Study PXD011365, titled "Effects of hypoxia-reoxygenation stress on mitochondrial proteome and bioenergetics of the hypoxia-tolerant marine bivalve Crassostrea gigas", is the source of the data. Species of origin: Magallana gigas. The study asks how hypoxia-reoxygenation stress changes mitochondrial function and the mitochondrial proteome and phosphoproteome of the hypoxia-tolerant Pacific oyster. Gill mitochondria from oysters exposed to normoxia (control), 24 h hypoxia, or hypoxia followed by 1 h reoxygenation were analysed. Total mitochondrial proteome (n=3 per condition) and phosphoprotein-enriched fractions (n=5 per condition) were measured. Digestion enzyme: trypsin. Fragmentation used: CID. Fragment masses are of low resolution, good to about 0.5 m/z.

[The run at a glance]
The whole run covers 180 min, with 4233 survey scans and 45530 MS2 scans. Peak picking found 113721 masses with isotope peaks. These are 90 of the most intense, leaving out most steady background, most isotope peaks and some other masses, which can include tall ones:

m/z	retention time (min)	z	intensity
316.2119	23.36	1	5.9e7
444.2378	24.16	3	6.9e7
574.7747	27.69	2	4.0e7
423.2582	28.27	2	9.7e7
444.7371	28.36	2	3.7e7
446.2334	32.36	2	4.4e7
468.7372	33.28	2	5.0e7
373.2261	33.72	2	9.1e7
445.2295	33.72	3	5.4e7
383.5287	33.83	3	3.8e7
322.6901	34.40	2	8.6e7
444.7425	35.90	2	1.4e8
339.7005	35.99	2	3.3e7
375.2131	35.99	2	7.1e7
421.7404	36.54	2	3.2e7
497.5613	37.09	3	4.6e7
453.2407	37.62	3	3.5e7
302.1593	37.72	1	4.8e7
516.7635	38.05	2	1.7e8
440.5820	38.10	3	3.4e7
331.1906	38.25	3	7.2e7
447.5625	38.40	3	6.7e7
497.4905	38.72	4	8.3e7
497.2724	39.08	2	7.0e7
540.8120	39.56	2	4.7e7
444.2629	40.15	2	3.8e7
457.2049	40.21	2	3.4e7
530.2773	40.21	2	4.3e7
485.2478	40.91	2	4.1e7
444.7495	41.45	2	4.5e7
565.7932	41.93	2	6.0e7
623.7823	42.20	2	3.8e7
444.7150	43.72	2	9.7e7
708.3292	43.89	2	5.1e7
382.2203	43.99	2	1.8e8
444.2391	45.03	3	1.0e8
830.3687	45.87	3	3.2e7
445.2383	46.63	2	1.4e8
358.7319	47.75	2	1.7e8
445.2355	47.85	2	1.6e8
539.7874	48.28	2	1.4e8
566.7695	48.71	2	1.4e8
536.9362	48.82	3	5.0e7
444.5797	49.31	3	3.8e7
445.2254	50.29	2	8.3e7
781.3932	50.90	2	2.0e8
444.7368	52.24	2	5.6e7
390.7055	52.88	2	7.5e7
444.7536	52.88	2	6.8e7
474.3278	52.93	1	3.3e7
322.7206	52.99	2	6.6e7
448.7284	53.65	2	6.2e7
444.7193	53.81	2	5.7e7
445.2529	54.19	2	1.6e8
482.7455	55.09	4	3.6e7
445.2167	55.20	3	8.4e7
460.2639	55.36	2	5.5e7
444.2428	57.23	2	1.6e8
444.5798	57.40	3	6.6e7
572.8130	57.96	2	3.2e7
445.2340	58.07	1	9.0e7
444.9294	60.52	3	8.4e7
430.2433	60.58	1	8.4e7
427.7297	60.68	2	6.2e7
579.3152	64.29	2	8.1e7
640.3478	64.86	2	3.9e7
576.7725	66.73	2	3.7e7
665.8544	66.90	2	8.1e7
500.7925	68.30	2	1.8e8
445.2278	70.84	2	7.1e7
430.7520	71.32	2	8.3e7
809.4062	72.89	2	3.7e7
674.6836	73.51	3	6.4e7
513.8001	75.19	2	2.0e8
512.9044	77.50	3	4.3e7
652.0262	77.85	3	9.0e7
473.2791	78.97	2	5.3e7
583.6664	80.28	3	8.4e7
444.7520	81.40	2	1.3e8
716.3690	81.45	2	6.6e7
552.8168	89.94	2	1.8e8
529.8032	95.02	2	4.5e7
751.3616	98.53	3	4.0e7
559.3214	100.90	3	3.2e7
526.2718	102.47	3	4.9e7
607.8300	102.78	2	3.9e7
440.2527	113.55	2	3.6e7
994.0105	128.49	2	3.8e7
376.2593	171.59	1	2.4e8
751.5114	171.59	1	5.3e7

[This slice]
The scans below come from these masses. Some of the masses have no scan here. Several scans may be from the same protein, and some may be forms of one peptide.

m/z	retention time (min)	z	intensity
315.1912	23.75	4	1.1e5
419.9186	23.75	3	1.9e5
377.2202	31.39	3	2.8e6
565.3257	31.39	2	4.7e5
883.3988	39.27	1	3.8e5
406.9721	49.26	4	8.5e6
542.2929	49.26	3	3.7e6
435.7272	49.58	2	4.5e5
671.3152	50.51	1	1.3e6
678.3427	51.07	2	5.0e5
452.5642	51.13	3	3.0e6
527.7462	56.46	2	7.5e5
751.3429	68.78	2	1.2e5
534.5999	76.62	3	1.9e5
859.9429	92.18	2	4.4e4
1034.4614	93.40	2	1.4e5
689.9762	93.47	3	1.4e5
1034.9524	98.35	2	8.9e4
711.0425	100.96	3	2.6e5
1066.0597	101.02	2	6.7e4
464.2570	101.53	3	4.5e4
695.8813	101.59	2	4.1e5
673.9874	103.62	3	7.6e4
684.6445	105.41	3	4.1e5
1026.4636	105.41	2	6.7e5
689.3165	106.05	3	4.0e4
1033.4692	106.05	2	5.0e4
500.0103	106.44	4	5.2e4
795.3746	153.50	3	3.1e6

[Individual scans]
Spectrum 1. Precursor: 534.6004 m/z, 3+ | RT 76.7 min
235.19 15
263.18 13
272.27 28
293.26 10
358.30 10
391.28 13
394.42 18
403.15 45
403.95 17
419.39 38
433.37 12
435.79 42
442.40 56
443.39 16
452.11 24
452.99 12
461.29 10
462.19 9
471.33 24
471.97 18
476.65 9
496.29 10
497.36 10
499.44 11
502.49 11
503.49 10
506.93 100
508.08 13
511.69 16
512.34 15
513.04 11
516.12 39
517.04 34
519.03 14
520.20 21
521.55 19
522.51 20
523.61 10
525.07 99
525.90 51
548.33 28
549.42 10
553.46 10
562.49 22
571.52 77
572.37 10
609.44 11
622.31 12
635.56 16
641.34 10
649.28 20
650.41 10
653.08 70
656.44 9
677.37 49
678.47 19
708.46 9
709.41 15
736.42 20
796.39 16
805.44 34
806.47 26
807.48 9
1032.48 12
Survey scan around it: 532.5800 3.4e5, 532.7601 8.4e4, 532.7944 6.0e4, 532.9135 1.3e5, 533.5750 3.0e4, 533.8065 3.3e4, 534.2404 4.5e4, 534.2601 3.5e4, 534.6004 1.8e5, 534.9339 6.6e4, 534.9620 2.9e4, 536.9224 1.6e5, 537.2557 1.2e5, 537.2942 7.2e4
Peak identities: 403.15 = y7²⁺ | 435.79 = y11³⁺ | 442.40 = y4 | 443.39 = y4 M+1 | 461.29 = b3 | 471.33 = y8²⁺ | 506.93 = y9²⁺ | 571.52 = y10²⁺ | 641.34 = y6 | 653.08 = y11²⁺ | 1032.48 = b8
Call: [Gln->pyro-Glu]-QWYEAHYAKPLGR 99%

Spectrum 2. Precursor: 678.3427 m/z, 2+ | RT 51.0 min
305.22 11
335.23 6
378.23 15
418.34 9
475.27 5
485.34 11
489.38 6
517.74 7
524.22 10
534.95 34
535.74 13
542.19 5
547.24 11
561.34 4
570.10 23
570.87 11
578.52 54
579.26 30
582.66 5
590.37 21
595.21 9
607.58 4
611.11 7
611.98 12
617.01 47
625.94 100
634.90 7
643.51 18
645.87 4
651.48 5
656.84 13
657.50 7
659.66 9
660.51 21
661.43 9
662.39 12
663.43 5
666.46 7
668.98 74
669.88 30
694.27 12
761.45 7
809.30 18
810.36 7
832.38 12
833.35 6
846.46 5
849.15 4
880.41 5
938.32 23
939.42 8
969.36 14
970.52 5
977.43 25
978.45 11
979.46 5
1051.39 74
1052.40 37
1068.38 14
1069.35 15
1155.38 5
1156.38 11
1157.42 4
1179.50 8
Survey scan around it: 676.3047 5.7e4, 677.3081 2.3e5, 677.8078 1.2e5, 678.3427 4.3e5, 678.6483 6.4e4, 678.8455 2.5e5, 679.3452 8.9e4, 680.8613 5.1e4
Peak identities: 305.22 = y3 | 485.34 = y9²⁺ | 524.22 = b5 | 547.24 = y5 | 590.37 = b11²⁺ | 595.21 = b6 | 625.94 = b12²⁺ or y12-H2O²⁺ | 634.90 = y12²⁺ | 662.39 = y6 | 663.43 = y6 M+1 | 668.98 = precursor-H2O²⁺ | 694.27 = b7 | 761.45 = y7 | 809.30 = b8 | 810.36 = b8 M+1 | 832.38 = y8 | 833.35 = y8 M+1 | 938.32 = b9 | 939.42 = b9 M+1 | 969.36 = y9 | 970.52 = y9 M+1 | 1051.39 = b10 | 1052.40 = b10 M+1 | 1179.50 = b11
Call: SEGLHAVDEIKAS 99%

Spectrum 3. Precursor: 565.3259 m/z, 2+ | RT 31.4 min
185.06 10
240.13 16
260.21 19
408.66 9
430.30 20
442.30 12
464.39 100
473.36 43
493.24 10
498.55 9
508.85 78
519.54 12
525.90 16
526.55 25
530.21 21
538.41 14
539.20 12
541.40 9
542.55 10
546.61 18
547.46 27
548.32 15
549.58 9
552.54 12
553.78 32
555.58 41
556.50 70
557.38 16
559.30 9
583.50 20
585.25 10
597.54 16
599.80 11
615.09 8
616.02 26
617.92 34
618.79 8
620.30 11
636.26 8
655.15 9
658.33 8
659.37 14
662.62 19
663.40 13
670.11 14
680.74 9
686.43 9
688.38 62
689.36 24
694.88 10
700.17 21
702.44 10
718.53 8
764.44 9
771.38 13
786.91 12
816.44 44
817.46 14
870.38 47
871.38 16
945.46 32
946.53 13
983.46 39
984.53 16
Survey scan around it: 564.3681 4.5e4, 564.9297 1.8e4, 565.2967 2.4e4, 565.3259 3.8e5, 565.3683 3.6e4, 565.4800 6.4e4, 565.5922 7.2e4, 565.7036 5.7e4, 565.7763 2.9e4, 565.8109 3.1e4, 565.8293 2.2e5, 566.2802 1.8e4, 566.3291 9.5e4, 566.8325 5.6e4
Peak identities: 185.06 = b2 | 260.21 = y2 | 408.66 = y7²⁺ | 430.30 = y4 | 442.30 = b4 | 473.36 = y8²⁺ | 508.85 = y9²⁺ | 556.50 = precursor-H2O²⁺ | 559.30 = y5 | 688.38 = y6 | 689.36 = y6 M+1 | 771.38 = b7 | 816.44 = y7 | 817.46 = y7 M+1 | 870.38 = b8 | 871.38 = b8 M+1 | 945.46 = y8 | 946.53 = y8 M+1 | 983.46 = b9 | 984.53 = b9 M+1
Call: LAEKEEAVLK 99%

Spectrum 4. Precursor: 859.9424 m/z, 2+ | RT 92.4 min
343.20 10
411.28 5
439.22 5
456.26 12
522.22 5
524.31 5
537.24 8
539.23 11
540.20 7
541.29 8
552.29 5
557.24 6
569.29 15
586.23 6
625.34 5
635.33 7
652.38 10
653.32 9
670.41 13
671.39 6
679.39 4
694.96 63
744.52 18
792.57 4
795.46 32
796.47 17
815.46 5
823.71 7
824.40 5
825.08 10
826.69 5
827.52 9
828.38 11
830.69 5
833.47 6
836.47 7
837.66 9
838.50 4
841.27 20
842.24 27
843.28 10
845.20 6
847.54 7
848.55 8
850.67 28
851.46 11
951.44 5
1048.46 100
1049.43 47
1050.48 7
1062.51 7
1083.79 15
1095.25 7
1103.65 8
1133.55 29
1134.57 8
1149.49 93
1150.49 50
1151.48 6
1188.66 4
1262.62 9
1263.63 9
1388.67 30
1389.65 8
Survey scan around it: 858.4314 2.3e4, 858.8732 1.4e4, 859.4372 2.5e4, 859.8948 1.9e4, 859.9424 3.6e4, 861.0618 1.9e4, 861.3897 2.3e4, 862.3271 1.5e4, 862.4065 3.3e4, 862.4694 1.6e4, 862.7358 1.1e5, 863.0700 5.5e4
Peak identities: 343.20 = b3 | 439.22 = b4-NH3 | 456.26 = b4 | 537.24 = y4 | 541.29 = a5 | 552.29 = b5-NH3 | 569.29 = b5 | 652.38 = b6-H2O | 670.41 = b6 | 671.39 = b6 M+1 | 679.39 = y12-H2O²⁺ | 836.47 = b8-H2O | 850.67 = precursor-H2O²⁺ | 1048.46 = y9 | 1049.43 = y9 M+1 | 1149.49 = y10 | 1150.49 = y10 M+1 | 1262.62 = y11
Call: LNDLITPSPTEFQSR as its M+1 isotope 90%

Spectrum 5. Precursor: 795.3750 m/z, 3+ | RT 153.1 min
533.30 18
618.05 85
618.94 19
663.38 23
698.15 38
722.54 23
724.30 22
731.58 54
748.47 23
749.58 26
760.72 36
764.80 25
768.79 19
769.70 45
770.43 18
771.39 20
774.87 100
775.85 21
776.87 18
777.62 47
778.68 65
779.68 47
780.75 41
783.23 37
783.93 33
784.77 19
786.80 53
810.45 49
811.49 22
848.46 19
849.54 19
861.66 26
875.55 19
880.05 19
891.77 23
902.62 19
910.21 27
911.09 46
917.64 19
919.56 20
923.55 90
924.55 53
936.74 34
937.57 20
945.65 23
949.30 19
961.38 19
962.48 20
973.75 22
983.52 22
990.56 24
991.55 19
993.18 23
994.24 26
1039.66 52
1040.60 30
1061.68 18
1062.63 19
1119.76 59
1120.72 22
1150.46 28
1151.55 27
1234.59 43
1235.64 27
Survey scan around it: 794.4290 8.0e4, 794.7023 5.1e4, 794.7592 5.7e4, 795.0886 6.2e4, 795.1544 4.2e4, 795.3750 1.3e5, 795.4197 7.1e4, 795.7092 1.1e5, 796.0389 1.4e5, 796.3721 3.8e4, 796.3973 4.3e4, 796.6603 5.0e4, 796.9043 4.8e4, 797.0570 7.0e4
Peak identities: 618.05 = y10²⁺ | 663.38 = y5 | 698.15 = y11²⁺ | 722.54 = b13-H2O²⁺ | 731.58 = b13²⁺ | 810.45 = y6 | 811.49 = y6 M+1 | 848.46 = y14²⁺ | 861.66 = b15²⁺ | 919.56 = b8 | 923.55 = y7 | 924.55 = y7 M+1 | 990.56 = b9 | 991.55 = b9 M+1 | 1039.66 = b18²⁺ | 1119.76 = b19²⁺ | 1150.46 = b10 | 1234.59 = y10 | 1235.64 = y10 M+1
Call: SAHVFFTEAC[Carbamidomethyl]PDVLFNELC[Carbamidomethyl]K 90%

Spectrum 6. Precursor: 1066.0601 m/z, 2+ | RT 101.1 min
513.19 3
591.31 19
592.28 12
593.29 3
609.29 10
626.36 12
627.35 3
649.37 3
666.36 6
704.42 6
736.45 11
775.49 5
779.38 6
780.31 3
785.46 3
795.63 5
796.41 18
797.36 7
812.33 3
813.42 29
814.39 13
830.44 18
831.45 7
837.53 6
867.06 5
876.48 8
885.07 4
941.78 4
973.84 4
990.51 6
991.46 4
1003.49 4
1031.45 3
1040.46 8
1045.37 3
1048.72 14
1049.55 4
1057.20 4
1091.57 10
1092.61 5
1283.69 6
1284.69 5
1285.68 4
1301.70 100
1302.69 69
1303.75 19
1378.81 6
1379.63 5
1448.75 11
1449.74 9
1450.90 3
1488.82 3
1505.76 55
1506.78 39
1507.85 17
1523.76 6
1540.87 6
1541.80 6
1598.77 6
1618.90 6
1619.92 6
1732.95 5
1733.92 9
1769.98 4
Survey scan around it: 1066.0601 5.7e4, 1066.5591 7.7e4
Peak identities: 513.19 = b5 | 591.31 = y5 | 609.29 = b6-NH3 | 626.36 = b6 | 627.35 = b6 M+1 | 666.36 = b7-NH3 | 704.42 = y6 | 775.49 = y7 | 812.33 = b8-H2O | 813.42 = b8-NH3 | 814.39 = b8-NH3 M+1 | 830.44 = b8 | 831.45 = b8 M+1 | 867.06 = y16²⁺ | 876.48 = y8 | 990.51 = y9 | 991.46 = y9 M+1 | 1040.46 = b10 | 1057.20 = precursor-H2O²⁺ | 1091.57 = y10 | 1092.61 = y10 M+1 | 1283.69 = y12-H2O | 1301.70 = y12 | 1302.69 = y12 M+1 | 1448.75 = y13 | 1449.74 = y13 M+1 | 1488.82 = y14-NH3 | 1505.76 = y14 | 1506.78 = y14 M+1 | 1523.76 = b15-NH3 | 1540.87 = b15 | 1541.80 = b15 M+1 | 1618.90 = y15 | 1619.92 = y15 M+1 | 1732.95 = y16 | 1769.98 = b17
Call: ANNVNIGFPLTNTAITQSQK 99%

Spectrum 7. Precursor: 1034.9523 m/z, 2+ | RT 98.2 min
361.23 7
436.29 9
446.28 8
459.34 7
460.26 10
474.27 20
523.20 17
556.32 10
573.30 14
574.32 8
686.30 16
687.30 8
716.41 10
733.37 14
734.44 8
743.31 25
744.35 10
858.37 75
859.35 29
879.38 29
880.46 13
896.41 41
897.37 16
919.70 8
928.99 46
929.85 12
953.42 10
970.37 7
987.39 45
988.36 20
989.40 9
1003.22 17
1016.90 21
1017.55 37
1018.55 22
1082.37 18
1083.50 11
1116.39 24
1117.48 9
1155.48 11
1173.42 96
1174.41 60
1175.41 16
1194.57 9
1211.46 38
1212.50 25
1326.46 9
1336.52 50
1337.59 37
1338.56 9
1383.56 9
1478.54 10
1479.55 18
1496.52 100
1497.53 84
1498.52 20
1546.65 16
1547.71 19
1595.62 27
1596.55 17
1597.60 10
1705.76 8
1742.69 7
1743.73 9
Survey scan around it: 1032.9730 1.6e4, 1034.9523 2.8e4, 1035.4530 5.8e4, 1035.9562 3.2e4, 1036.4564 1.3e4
Peak identities: 436.29 = y4 | 446.28 = a4 | 474.27 = b4 | 523.20 = y5 | 556.32 = b5-NH3 | 573.30 = b5 | 686.30 = y6 | 687.30 = y6 M+1 | 716.41 = b6-NH3 | 733.37 = b6 | 734.44 = b6 M+1 | 743.31 = y7 | 744.35 = y7 M+1 | 858.37 = y8 | 859.35 = y8 M+1 | 879.38 = b7-NH3 | 880.46 = b7-NH3 M+1 | 896.41 = b7 | 897.37 = b7 M+1 | 919.70 = y16-H2O²⁺ | 928.99 = y16²⁺ | 953.42 = b8 | 970.37 = y9-NH3 | 987.39 = y9 | 988.36 = y9 M+1 | 1082.37 = b9 | 1083.50 = b9 M+1 | 1116.39 = y10 | 1117.48 = y10 M+1 | 1155.48 = y11-H2O | 1173.42 = y11 | 1174.41 = y11 M+1 | 1194.57 = b10-NH3 | 1211.46 = b10 | 1212.50 = b10 M+1 | 1326.46 = b11 | 1336.52 = y12 | 1337.59 = y12 M+1 | 1383.56 = b12 | 1478.54 = y13-H2O | 1479.55 = y13-NH3 | 1496.52 = y13 | 1497.53 = y13 M+1 | 1546.65 = b13 | 1547.71 = b13 M+1 | 1595.62 = y14 | 1596.55 = y14 M+1 | 1742.69 = y15 | 1743.73 = y15 M+1
Call: VINFVC[Carbamidomethyl]YGEEN[Deamidated]GYSAM[Oxidation]AK 98%

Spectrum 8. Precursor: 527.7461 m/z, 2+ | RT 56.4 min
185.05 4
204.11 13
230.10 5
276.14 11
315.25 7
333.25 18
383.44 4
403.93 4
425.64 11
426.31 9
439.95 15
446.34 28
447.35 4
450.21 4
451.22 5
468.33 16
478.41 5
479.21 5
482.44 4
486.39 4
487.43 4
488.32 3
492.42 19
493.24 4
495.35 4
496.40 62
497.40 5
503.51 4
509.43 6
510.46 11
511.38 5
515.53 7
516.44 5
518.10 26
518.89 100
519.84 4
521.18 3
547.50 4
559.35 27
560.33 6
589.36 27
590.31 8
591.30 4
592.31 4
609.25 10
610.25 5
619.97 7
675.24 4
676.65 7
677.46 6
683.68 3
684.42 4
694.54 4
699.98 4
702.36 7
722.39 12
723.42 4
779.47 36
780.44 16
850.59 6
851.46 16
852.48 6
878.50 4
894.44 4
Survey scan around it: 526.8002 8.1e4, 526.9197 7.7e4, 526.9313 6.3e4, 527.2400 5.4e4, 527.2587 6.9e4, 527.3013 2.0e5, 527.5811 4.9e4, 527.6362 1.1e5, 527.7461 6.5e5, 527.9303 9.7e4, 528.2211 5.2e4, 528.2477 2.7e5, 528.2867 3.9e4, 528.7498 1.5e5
Peak identities: 204.11 = y2 | 276.14 = b2 | 333.25 = y3 or b3 | 446.34 = y4 | 447.35 = y4 M+1 | 496.40 = b4 | 497.40 = b4 M+1 | 518.89 = precursor-H2O²⁺ | 559.35 = y5 | 560.33 = y5 M+1 | 609.25 = b5 | 610.25 = b5 M+1 | 722.39 = b6 or y6 | 779.47 = y7 | 780.44 = y7 M+1 | 851.46 = b7 | 852.48 = b7 M+1 | 894.44 = y8
Call: C[Carbamidomethyl]DGYILEGK 99%

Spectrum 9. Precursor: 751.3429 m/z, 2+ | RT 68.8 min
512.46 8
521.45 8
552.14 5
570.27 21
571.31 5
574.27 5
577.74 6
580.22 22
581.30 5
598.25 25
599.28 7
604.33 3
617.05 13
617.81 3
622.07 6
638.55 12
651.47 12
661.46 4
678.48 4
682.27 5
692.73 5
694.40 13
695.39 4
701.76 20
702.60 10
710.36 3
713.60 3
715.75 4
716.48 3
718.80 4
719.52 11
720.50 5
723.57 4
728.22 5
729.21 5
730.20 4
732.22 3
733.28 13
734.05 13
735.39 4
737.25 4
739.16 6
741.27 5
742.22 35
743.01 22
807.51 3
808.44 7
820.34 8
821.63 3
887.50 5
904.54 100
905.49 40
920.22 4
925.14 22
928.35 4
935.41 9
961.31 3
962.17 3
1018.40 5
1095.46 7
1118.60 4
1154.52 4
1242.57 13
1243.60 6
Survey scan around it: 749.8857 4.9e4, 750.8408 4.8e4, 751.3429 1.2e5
Peak identities: 570.27 = a5 | 580.22 = b5-H2O or y4 | 598.25 = b5 | 599.28 = b5 M+1 | 638.55 = y10²⁺ | 694.40 = y5 | 742.22 = precursor-H2O²⁺ | 807.51 = y6 | 808.44 = b7 | 887.50 = y7-NH3 | 904.54 = y7 | 905.49 = y7 M+1 | 1018.40 = b9-H2O
Call: [Gln->pyro-Glu]-QDFSHPINNQYR 99%

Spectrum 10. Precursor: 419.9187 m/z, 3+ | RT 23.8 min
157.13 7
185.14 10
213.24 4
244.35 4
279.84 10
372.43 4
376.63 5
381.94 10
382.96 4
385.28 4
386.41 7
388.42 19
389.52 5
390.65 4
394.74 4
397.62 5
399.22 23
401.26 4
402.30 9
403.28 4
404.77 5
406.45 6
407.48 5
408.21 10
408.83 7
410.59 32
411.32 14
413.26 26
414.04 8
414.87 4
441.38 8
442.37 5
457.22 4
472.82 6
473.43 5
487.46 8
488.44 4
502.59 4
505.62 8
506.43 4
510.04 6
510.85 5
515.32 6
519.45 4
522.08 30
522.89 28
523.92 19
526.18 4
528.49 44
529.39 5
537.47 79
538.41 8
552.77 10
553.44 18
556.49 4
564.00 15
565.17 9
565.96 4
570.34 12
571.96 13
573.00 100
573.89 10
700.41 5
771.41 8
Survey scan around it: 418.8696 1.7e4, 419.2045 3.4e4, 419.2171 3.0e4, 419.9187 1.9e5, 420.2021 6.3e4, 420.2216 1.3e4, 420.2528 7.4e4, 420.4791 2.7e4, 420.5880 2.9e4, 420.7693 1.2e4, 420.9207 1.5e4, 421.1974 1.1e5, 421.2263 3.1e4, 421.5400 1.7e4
Relative to scan 3, the neutral mass is about 128.10 Da heavier. The peaks in common include scan 3's b2 and b7. Moved by the same mass, divided by the ion's charge: that scan's y2 to 388.42 (y3 here), y7²⁺ to 472.82 (y8²⁺ here), y8²⁺ to 537.47 (y9²⁺ here), y9²⁺ to 573.00 (y10²⁺ here).
Peak identities: 185.14 = b2 | 279.84 = y5²⁺ | 386.41 = b7²⁺ | 388.42 = y3 | 389.52 = y3 M+1 | 408.83 = y7²⁺ | 472.82 = y8²⁺ | 487.46 = y4 | 528.49 = y9-H2O²⁺ | 537.47 = y9²⁺ | 553.44 = b5-H2O | 556.49 = b10²⁺ | 564.00 = y10-H2O²⁺ | 573.00 = y10²⁺ | 700.41 = b6 | 771.41 = b7
Call: LAEKEEAVLKK 99%

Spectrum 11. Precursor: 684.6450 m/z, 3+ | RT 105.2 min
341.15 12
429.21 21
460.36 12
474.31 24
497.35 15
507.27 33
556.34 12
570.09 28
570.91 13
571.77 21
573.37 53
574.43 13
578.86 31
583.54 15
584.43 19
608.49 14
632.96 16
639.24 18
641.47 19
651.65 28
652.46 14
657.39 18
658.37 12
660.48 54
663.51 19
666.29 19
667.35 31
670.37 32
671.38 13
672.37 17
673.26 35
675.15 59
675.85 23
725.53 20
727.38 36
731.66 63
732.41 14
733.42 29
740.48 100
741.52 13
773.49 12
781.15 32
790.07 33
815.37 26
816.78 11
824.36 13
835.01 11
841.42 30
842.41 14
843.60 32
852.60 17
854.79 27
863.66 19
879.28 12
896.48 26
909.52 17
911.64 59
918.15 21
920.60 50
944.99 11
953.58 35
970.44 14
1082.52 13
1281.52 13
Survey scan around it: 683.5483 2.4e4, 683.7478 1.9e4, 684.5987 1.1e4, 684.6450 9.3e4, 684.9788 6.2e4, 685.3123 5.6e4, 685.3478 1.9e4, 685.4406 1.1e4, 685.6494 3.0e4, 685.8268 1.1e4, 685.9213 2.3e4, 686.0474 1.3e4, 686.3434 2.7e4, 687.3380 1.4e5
Compared with scan 7, the neutral mass is about 16.98 Da lighter. Recurring here: that scan's b4, b5, b6, b7 and b9. Shifted by that mass, divided by the ion's charge: that scan's y8 to 841.42, y9 to 970.44, y16²⁺ to 920.60.
Peak identities: 474.31 = b4 | 507.27 = y5 | 556.34 = b5-NH3 | 573.37 = b5 | 574.43 = b5 M+1 | 578.86 = y11²⁺ | 660.48 = y12²⁺ | 663.51 = b11²⁺ | 670.37 = y6 | 671.38 = y6 M+1 | 727.38 = y7 | 733.42 = b6 | 740.48 = y13²⁺ | 773.49 = b13²⁺ | 790.07 = y14²⁺ | 824.36 = y8-NH3 | 841.42 = y8 | 842.41 = y8 M+1 | 843.60 = b15-H2O²⁺ | 852.60 = b15²⁺ | 863.66 = y15²⁺ | 896.48 = b7 | 918.15 = b16²⁺ | 920.60 = y16²⁺ | 953.58 = b17²⁺ or b8 | 970.44 = y9 | 1082.52 = b9
Call: VINFVC[Carbamidomethyl]YGEENGYSAMAK 99%

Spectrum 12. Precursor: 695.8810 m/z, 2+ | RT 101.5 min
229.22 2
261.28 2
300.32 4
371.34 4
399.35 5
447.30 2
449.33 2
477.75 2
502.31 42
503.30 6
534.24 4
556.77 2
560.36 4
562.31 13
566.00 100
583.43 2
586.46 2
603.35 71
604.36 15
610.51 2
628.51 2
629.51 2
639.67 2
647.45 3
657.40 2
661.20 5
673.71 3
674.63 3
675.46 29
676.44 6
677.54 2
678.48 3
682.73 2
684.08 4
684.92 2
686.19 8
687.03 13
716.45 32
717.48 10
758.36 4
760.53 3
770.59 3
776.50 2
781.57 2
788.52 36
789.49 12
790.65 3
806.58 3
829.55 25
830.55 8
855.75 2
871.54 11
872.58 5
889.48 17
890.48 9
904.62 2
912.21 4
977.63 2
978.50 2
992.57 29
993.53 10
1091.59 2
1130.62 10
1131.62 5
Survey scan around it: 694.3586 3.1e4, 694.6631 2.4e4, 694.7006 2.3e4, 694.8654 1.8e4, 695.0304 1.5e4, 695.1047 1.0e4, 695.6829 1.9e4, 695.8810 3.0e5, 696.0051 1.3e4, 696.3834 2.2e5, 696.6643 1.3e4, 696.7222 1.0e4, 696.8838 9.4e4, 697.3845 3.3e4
Peak identities: 229.22 = b2 | 300.32 = b3 | 371.34 = a4 | 399.35 = b4 | 502.31 = y4 | 503.30 = y4 M+1 | 534.24 = a5 | 562.31 = b5 | 603.35 = y5 | 604.36 = y5 M+1 | 647.45 = a6 | 657.40 = b6-H2O | 675.46 = b6 | 676.44 = b6 M+1 | 687.03 = precursor-H2O²⁺ | 716.45 = y6 | 717.48 = y6 M+1 | 760.53 = a7 | 770.59 = b7-H2O | 788.52 = b7 | 789.49 = b7 M+1 | 829.55 = y7 | 830.55 = y7 M+1 | 871.54 = b8-H2O | 872.58 = b8-H2O M+1 | 889.48 = b8 | 890.48 = b8 M+1 | 992.57 = y8 | 993.53 = y8 M+1
Call: LDAVYLITPTER 99%

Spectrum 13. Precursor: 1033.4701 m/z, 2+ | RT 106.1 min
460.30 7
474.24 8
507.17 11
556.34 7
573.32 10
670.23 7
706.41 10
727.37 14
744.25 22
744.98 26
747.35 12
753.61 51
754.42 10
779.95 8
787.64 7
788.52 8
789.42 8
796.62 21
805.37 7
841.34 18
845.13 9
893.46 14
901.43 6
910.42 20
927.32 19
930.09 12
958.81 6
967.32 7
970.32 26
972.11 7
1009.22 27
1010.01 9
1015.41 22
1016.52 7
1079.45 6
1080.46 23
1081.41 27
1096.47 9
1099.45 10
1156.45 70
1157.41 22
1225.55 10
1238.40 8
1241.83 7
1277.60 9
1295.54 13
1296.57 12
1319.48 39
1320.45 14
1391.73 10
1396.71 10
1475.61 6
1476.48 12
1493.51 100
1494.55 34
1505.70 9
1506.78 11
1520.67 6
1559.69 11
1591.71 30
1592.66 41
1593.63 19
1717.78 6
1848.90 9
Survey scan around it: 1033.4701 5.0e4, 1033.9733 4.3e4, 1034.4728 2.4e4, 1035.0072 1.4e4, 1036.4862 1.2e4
Relative to scan 11, this peptide measures about 14.01 Da heavier. The peaks in common include scan 11's b4, b5, y5, y6, y7, y8 and y9. Shifted by that mass, divided by the ion's charge: that scan's b6 to 747.35, b7 to 910.42, b9 to 1096.47, y16²⁺ to 927.32.
Peak identities: 474.24 = b4 | 507.17 = y5 | 556.34 = b5-NH3 | 573.32 = b5 | 670.23 = y6 | 727.37 = y7 | 747.35 = b6 | 841.34 = y8 | 893.46 = b7-NH3 | 910.42 = b7 | 927.32 = y16²⁺ | 967.32 = b8 | 970.32 = y9 | 1079.45 = b9-NH3 | 1081.41 = y10-H2O | 1096.47 = b9 | 1099.45 = y10 | 1156.45 = y11 | 1157.41 = y11 M+1 | 1225.55 = b10 | 1319.48 = y12 | 1320.45 = y12 M+1 | 1396.71 = b12 | 1475.61 = y13-H2O | 1476.48 = y13-NH3 | 1493.51 = y13 | 1494.55 = y13 M+1 | 1559.69 = b13 | 1592.66 = y14 | 1593.63 = y14 M+1 | 1717.78 = b15 | 1848.90 = b16
Call: VINFVC[Propionamide]YGEENGYSAMAK 90%

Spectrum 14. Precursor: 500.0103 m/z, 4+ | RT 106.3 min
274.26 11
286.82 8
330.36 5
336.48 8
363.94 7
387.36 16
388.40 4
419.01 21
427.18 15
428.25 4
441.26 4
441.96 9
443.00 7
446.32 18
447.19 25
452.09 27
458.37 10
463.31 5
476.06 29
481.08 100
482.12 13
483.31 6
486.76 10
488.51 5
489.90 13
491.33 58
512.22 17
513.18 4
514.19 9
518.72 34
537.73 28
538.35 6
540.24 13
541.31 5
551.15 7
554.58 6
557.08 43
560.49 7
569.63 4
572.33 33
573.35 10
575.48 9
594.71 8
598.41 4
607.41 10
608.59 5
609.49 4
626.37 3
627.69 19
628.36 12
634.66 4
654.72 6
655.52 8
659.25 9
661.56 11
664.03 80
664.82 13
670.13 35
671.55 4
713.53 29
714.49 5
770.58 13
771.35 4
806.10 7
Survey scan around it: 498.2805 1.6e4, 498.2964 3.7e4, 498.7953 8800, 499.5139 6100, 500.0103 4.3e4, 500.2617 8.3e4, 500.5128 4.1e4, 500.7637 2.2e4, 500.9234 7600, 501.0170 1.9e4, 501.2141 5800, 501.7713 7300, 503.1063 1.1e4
Peak identities: 274.26 = y2 | 387.36 = y3 | 388.40 = y3 M+1 | 447.19 = y12³⁺ | 458.37 = y4 | 512.22 = b5 | 513.18 = b5 M+1 | 514.19 = b14³⁺ | 572.33 = y5 | 573.35 = y5 M+1 | 607.41 = b11²⁺ | 659.25 = b6 | 664.03 = b12²⁺ | 670.13 = y12²⁺ | 671.55 = y6 | 713.53 = b13²⁺ | 770.58 = b14²⁺ | 806.10 = b15²⁺
Call: HSDDGFPVRDSIVNAIVR 99%

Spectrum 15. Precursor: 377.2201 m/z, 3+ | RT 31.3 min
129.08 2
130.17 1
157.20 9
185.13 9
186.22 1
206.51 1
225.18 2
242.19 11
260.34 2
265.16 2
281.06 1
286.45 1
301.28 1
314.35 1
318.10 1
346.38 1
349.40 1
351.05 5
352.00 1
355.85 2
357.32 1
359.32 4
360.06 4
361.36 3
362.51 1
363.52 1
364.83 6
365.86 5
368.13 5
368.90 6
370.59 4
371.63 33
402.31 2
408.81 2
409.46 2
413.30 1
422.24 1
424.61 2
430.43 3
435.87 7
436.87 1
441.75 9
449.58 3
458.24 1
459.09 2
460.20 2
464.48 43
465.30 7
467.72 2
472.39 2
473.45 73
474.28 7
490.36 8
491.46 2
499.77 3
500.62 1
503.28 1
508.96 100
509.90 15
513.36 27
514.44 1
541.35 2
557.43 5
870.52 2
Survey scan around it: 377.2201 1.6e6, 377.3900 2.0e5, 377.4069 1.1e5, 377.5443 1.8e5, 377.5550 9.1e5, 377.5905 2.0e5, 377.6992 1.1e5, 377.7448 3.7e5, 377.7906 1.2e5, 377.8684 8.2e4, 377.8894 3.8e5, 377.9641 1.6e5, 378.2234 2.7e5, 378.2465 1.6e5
Same neutral mass as scan 3, at another charge and at about the same time. Shared peaks include scan 3's b2, y4, y7²⁺, y8²⁺ and y9²⁺.
Peak identities: 129.08 = y1-H2O | 157.20 = a2 | 185.13 = b2 | 242.19 = y2-H2O | 359.32 = y3 | 371.63 = precursor-H2O³⁺ | 408.81 = y7²⁺ | 430.43 = y4 | 435.87 = b8²⁺ | 464.48 = y8-H2O²⁺ | 473.45 = y8²⁺ | 508.96 = y9²⁺ | 541.35 = y5-H2O
Call: LAEKEEAVLK 99%

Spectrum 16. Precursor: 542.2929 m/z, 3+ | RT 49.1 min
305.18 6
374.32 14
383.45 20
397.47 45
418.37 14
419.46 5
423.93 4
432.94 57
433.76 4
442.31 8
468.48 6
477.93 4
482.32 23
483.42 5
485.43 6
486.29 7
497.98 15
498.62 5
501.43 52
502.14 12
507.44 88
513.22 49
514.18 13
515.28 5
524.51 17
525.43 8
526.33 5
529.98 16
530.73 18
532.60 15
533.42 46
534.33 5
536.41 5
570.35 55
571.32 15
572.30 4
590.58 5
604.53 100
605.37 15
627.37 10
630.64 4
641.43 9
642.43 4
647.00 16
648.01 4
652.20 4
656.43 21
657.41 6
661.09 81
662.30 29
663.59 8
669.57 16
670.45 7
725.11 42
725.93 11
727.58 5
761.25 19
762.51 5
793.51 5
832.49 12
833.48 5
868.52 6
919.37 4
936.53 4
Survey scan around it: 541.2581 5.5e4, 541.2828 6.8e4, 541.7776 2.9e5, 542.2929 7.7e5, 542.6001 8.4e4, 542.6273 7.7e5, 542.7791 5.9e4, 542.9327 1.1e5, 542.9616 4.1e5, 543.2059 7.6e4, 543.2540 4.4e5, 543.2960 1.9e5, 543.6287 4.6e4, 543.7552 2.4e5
Compared with scan 2, the neutral mass is about 269.19 Da heavier. Recurring here: scan 2's y3, y7, y8 and y9²⁺. Shifted by that mass, divided by the ion's charge: that scan's b5 to 793.51 (b7 here), b11²⁺ to 725.11 (b13²⁺ here).
Peak identities: 305.18 = y3 | 397.47 = b7²⁺ | 418.37 = y4 | 419.46 = y4 M+1 | 432.94 = b8²⁺ | 482.32 = b9²⁺ | 485.43 = y9²⁺ | 486.29 = b4 | 507.44 = b14³⁺ | 530.73 = b10-H2O²⁺ | 570.35 = y11²⁺ | 604.53 = b11²⁺ | 656.43 = b6 | 657.41 = b6 M+1 | 661.09 = b12²⁺ | 725.11 = b13²⁺ | 761.25 = y7 | 793.51 = b7 | 832.49 = y8 | 833.48 = y8 M+1
Call: LRSEGLHAVDEIKAS 98%

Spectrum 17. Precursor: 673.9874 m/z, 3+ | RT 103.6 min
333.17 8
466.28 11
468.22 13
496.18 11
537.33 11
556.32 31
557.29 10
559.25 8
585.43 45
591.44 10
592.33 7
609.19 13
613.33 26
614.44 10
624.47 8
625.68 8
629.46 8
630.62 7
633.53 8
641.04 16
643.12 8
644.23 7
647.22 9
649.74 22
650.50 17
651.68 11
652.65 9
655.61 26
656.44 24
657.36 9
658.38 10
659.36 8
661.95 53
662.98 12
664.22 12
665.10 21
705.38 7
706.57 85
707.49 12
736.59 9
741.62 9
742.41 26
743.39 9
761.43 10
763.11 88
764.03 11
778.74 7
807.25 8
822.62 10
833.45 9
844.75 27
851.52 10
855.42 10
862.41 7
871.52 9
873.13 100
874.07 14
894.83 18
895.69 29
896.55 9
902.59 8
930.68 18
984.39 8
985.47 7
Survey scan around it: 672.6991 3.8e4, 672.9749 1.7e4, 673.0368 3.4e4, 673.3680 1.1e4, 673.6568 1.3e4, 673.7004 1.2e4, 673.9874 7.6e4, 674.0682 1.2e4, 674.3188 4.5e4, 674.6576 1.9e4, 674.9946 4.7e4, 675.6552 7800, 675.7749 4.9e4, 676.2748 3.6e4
Compared with scan 8, the neutral mass is about 965.46 Da heavier. Shared peaks include that scan's b4, b5 and b7.
Peak identities: 333.17 = b3 | 466.28 = y3 | 496.18 = b4 | 585.43 = y9²⁺ | 609.19 = b5 | 613.33 = y4 | 614.44 = y4 M+1 | 649.74 = y10²⁺ | 706.57 = y11²⁺ | 742.41 = y5 | 743.39 = y5 M+1 | 763.11 = y12²⁺ | 833.45 = b7-H2O | 844.75 = y13²⁺ | 851.52 = b7 | 855.42 = y6 | 873.13 = y14²⁺ | 930.68 = y15²⁺ | 984.39 = y7
Call: C[Carbamidomethyl]DGYILEGKELEFYQR 99%

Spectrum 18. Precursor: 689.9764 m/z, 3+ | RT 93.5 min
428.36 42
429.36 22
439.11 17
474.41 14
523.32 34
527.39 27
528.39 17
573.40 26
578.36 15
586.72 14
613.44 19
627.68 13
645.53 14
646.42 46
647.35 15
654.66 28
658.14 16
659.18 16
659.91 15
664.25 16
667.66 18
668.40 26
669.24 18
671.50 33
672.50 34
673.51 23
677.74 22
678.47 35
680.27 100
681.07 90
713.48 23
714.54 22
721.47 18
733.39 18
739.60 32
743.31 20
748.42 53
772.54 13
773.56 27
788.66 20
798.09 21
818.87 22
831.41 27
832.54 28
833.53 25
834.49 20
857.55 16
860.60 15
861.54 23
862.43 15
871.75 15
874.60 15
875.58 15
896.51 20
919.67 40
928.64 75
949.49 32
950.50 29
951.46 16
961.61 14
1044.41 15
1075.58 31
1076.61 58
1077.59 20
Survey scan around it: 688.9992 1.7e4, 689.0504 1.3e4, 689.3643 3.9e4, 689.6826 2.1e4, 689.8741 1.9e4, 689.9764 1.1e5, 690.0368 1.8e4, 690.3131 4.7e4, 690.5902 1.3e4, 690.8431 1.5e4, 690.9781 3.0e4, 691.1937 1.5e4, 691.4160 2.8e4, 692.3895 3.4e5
Against scan 7, the neutral mass is about 0.98 Da lighter. Shared peaks include that scan's b4, b5, b6, b7, y5, y7 and y16²⁺.
Peak identities: 474.41 = b4 | 523.32 = y5 | 573.40 = b5 | 586.72 = y11²⁺ | 668.40 = y12²⁺ or y6-H2O | 733.39 = b6 | 743.31 = y7 | 748.42 = y13²⁺ | 773.56 = b13²⁺ | 798.09 = y14²⁺ | 857.55 = y8 | 896.51 = b7 | 928.64 = y16²⁺ | 961.61 = b17²⁺
Call: VINFVC[Carbamidomethyl]YGEENGYSAM[Oxidation]AK 99%

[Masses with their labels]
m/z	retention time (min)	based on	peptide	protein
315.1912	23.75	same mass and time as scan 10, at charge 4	LAEKEEAVLKK	40S ribosomal protein S8 (K1PEP0)
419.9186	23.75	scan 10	LAEKEEAVLKK	40S ribosomal protein S8 (K1PEP0)
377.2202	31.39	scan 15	LAEKEEAVLK	40S ribosomal protein S8 (K1PEP0)
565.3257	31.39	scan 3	LAEKEEAVLK	40S ribosomal protein S8 (K1PEP0)
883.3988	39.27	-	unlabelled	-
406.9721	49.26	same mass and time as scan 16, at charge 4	LRSEGLHAVDEIKAS	Alpha-aminoadipic semialdehyde synthase, mitochondrial (K1Q1Q9)
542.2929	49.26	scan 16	LRSEGLHAVDEIKAS	Alpha-aminoadipic semialdehyde synthase, mitochondrial (K1Q1Q9)
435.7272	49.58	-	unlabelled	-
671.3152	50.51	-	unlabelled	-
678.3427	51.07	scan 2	SEGLHAVDEIKAS	Alpha-aminoadipic semialdehyde synthase, mitochondrial (K1Q1Q9)
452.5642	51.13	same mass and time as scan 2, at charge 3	SEGLHAVDEIKAS	Alpha-aminoadipic semialdehyde synthase, mitochondrial (K1Q1Q9)
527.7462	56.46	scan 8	C[Carbamidomethyl]DGYILEGK	40S ribosomal protein S8 (K1PEP0)
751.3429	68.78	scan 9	[Gln->pyro-Glu]-QDFSHPINNQYR	Syntaxin-binding protein 1 (A0A8W8LF28)
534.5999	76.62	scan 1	[Gln->pyro-Glu]-QWYEAHYAKPLGR	40S ribosomal protein S8 (K1PEP0)
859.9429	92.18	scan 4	LNDLITPSPTEFQSR as its M+1 isotope	-
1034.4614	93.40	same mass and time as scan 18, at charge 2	VINFVC[Carbamidomethyl]YGEENGYSAM[Oxidation]AK	Alpha-aminoadipic semialdehyde synthase, mitochondrial (K1Q1Q9)
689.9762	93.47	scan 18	VINFVC[Carbamidomethyl]YGEENGYSAM[Oxidation]AK	Alpha-aminoadipic semialdehyde synthase, mitochondrial (K1Q1Q9)
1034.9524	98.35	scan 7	VINFVC[Carbamidomethyl]YGEEN[Deamidated]GYSAM[Oxidation]AK	Alpha-aminoadipic semialdehyde synthase, mitochondrial (K1Q1Q9)
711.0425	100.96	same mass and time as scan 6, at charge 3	ANNVNIGFPLTNTAITQSQK	Large ribosomal subunit protein mL38 (A0A8W8N0Q6)
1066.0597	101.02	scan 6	ANNVNIGFPLTNTAITQSQK	Large ribosomal subunit protein mL38 (A0A8W8N0Q6)
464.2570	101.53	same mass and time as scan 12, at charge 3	LDAVYLITPTER	Syntaxin-binding protein 1 (A0A8W8LF28)
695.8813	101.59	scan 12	LDAVYLITPTER	Syntaxin-binding protein 1 (A0A8W8LF28)
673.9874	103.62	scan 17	C[Carbamidomethyl]DGYILEGKELEFYQR	40S ribosomal protein S8 (K1PEP0)
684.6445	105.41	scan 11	VINFVC[Carbamidomethyl]YGEENGYSAMAK	Alpha-aminoadipic semialdehyde synthase, mitochondrial (K1Q1Q9)
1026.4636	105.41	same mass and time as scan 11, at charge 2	VINFVC[Carbamidomethyl]YGEENGYSAMAK	Alpha-aminoadipic semialdehyde synthase, mitochondrial (K1Q1Q9)
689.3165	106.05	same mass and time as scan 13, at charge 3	VINFVC[Propionamide]YGEENGYSAMAK	Alpha-aminoadipic semialdehyde synthase, mitochondrial (K1Q1Q9)
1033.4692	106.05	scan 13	VINFVC[Propionamide]YGEENGYSAMAK	Alpha-aminoadipic semialdehyde synthase, mitochondrial (K1Q1Q9)
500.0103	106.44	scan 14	HSDDGFPVRDSIVNAIVR	28S ribosomal protein S27, mitochondrial (K1QR99)
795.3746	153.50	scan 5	SAHVFFTEAC[Carbamidomethyl]PDVLFNELC[Carbamidomethyl]K	Syntaxin-binding protein 1 (A0A8W8LF28)

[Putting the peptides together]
- Scans 1, 3, 8, 10, 15 and 17: 5 peptides of 40S ribosomal protein S8 (CGI_10007104, K1PEP0, Magallana gigas). These scans cover residues 128-140, 146-156 and 204-219 of its 227 residues.
- Scans 2, 7, 11, 13, 16 and 18: 3 peptides of Alpha-aminoadipic semialdehyde synthase, mitochondrial (CGI_10022642, K1Q1Q9, Magallana gigas). These scans cover residues 836-853 and 892-906 of its 906 residues.
- Scans 5, 9 and 12: 3 peptides of Syntaxin-binding protein 1 (A0A8W8LF28, Magallana gigas). These scans cover residues 68-79 and 86-117 of its 593 residues.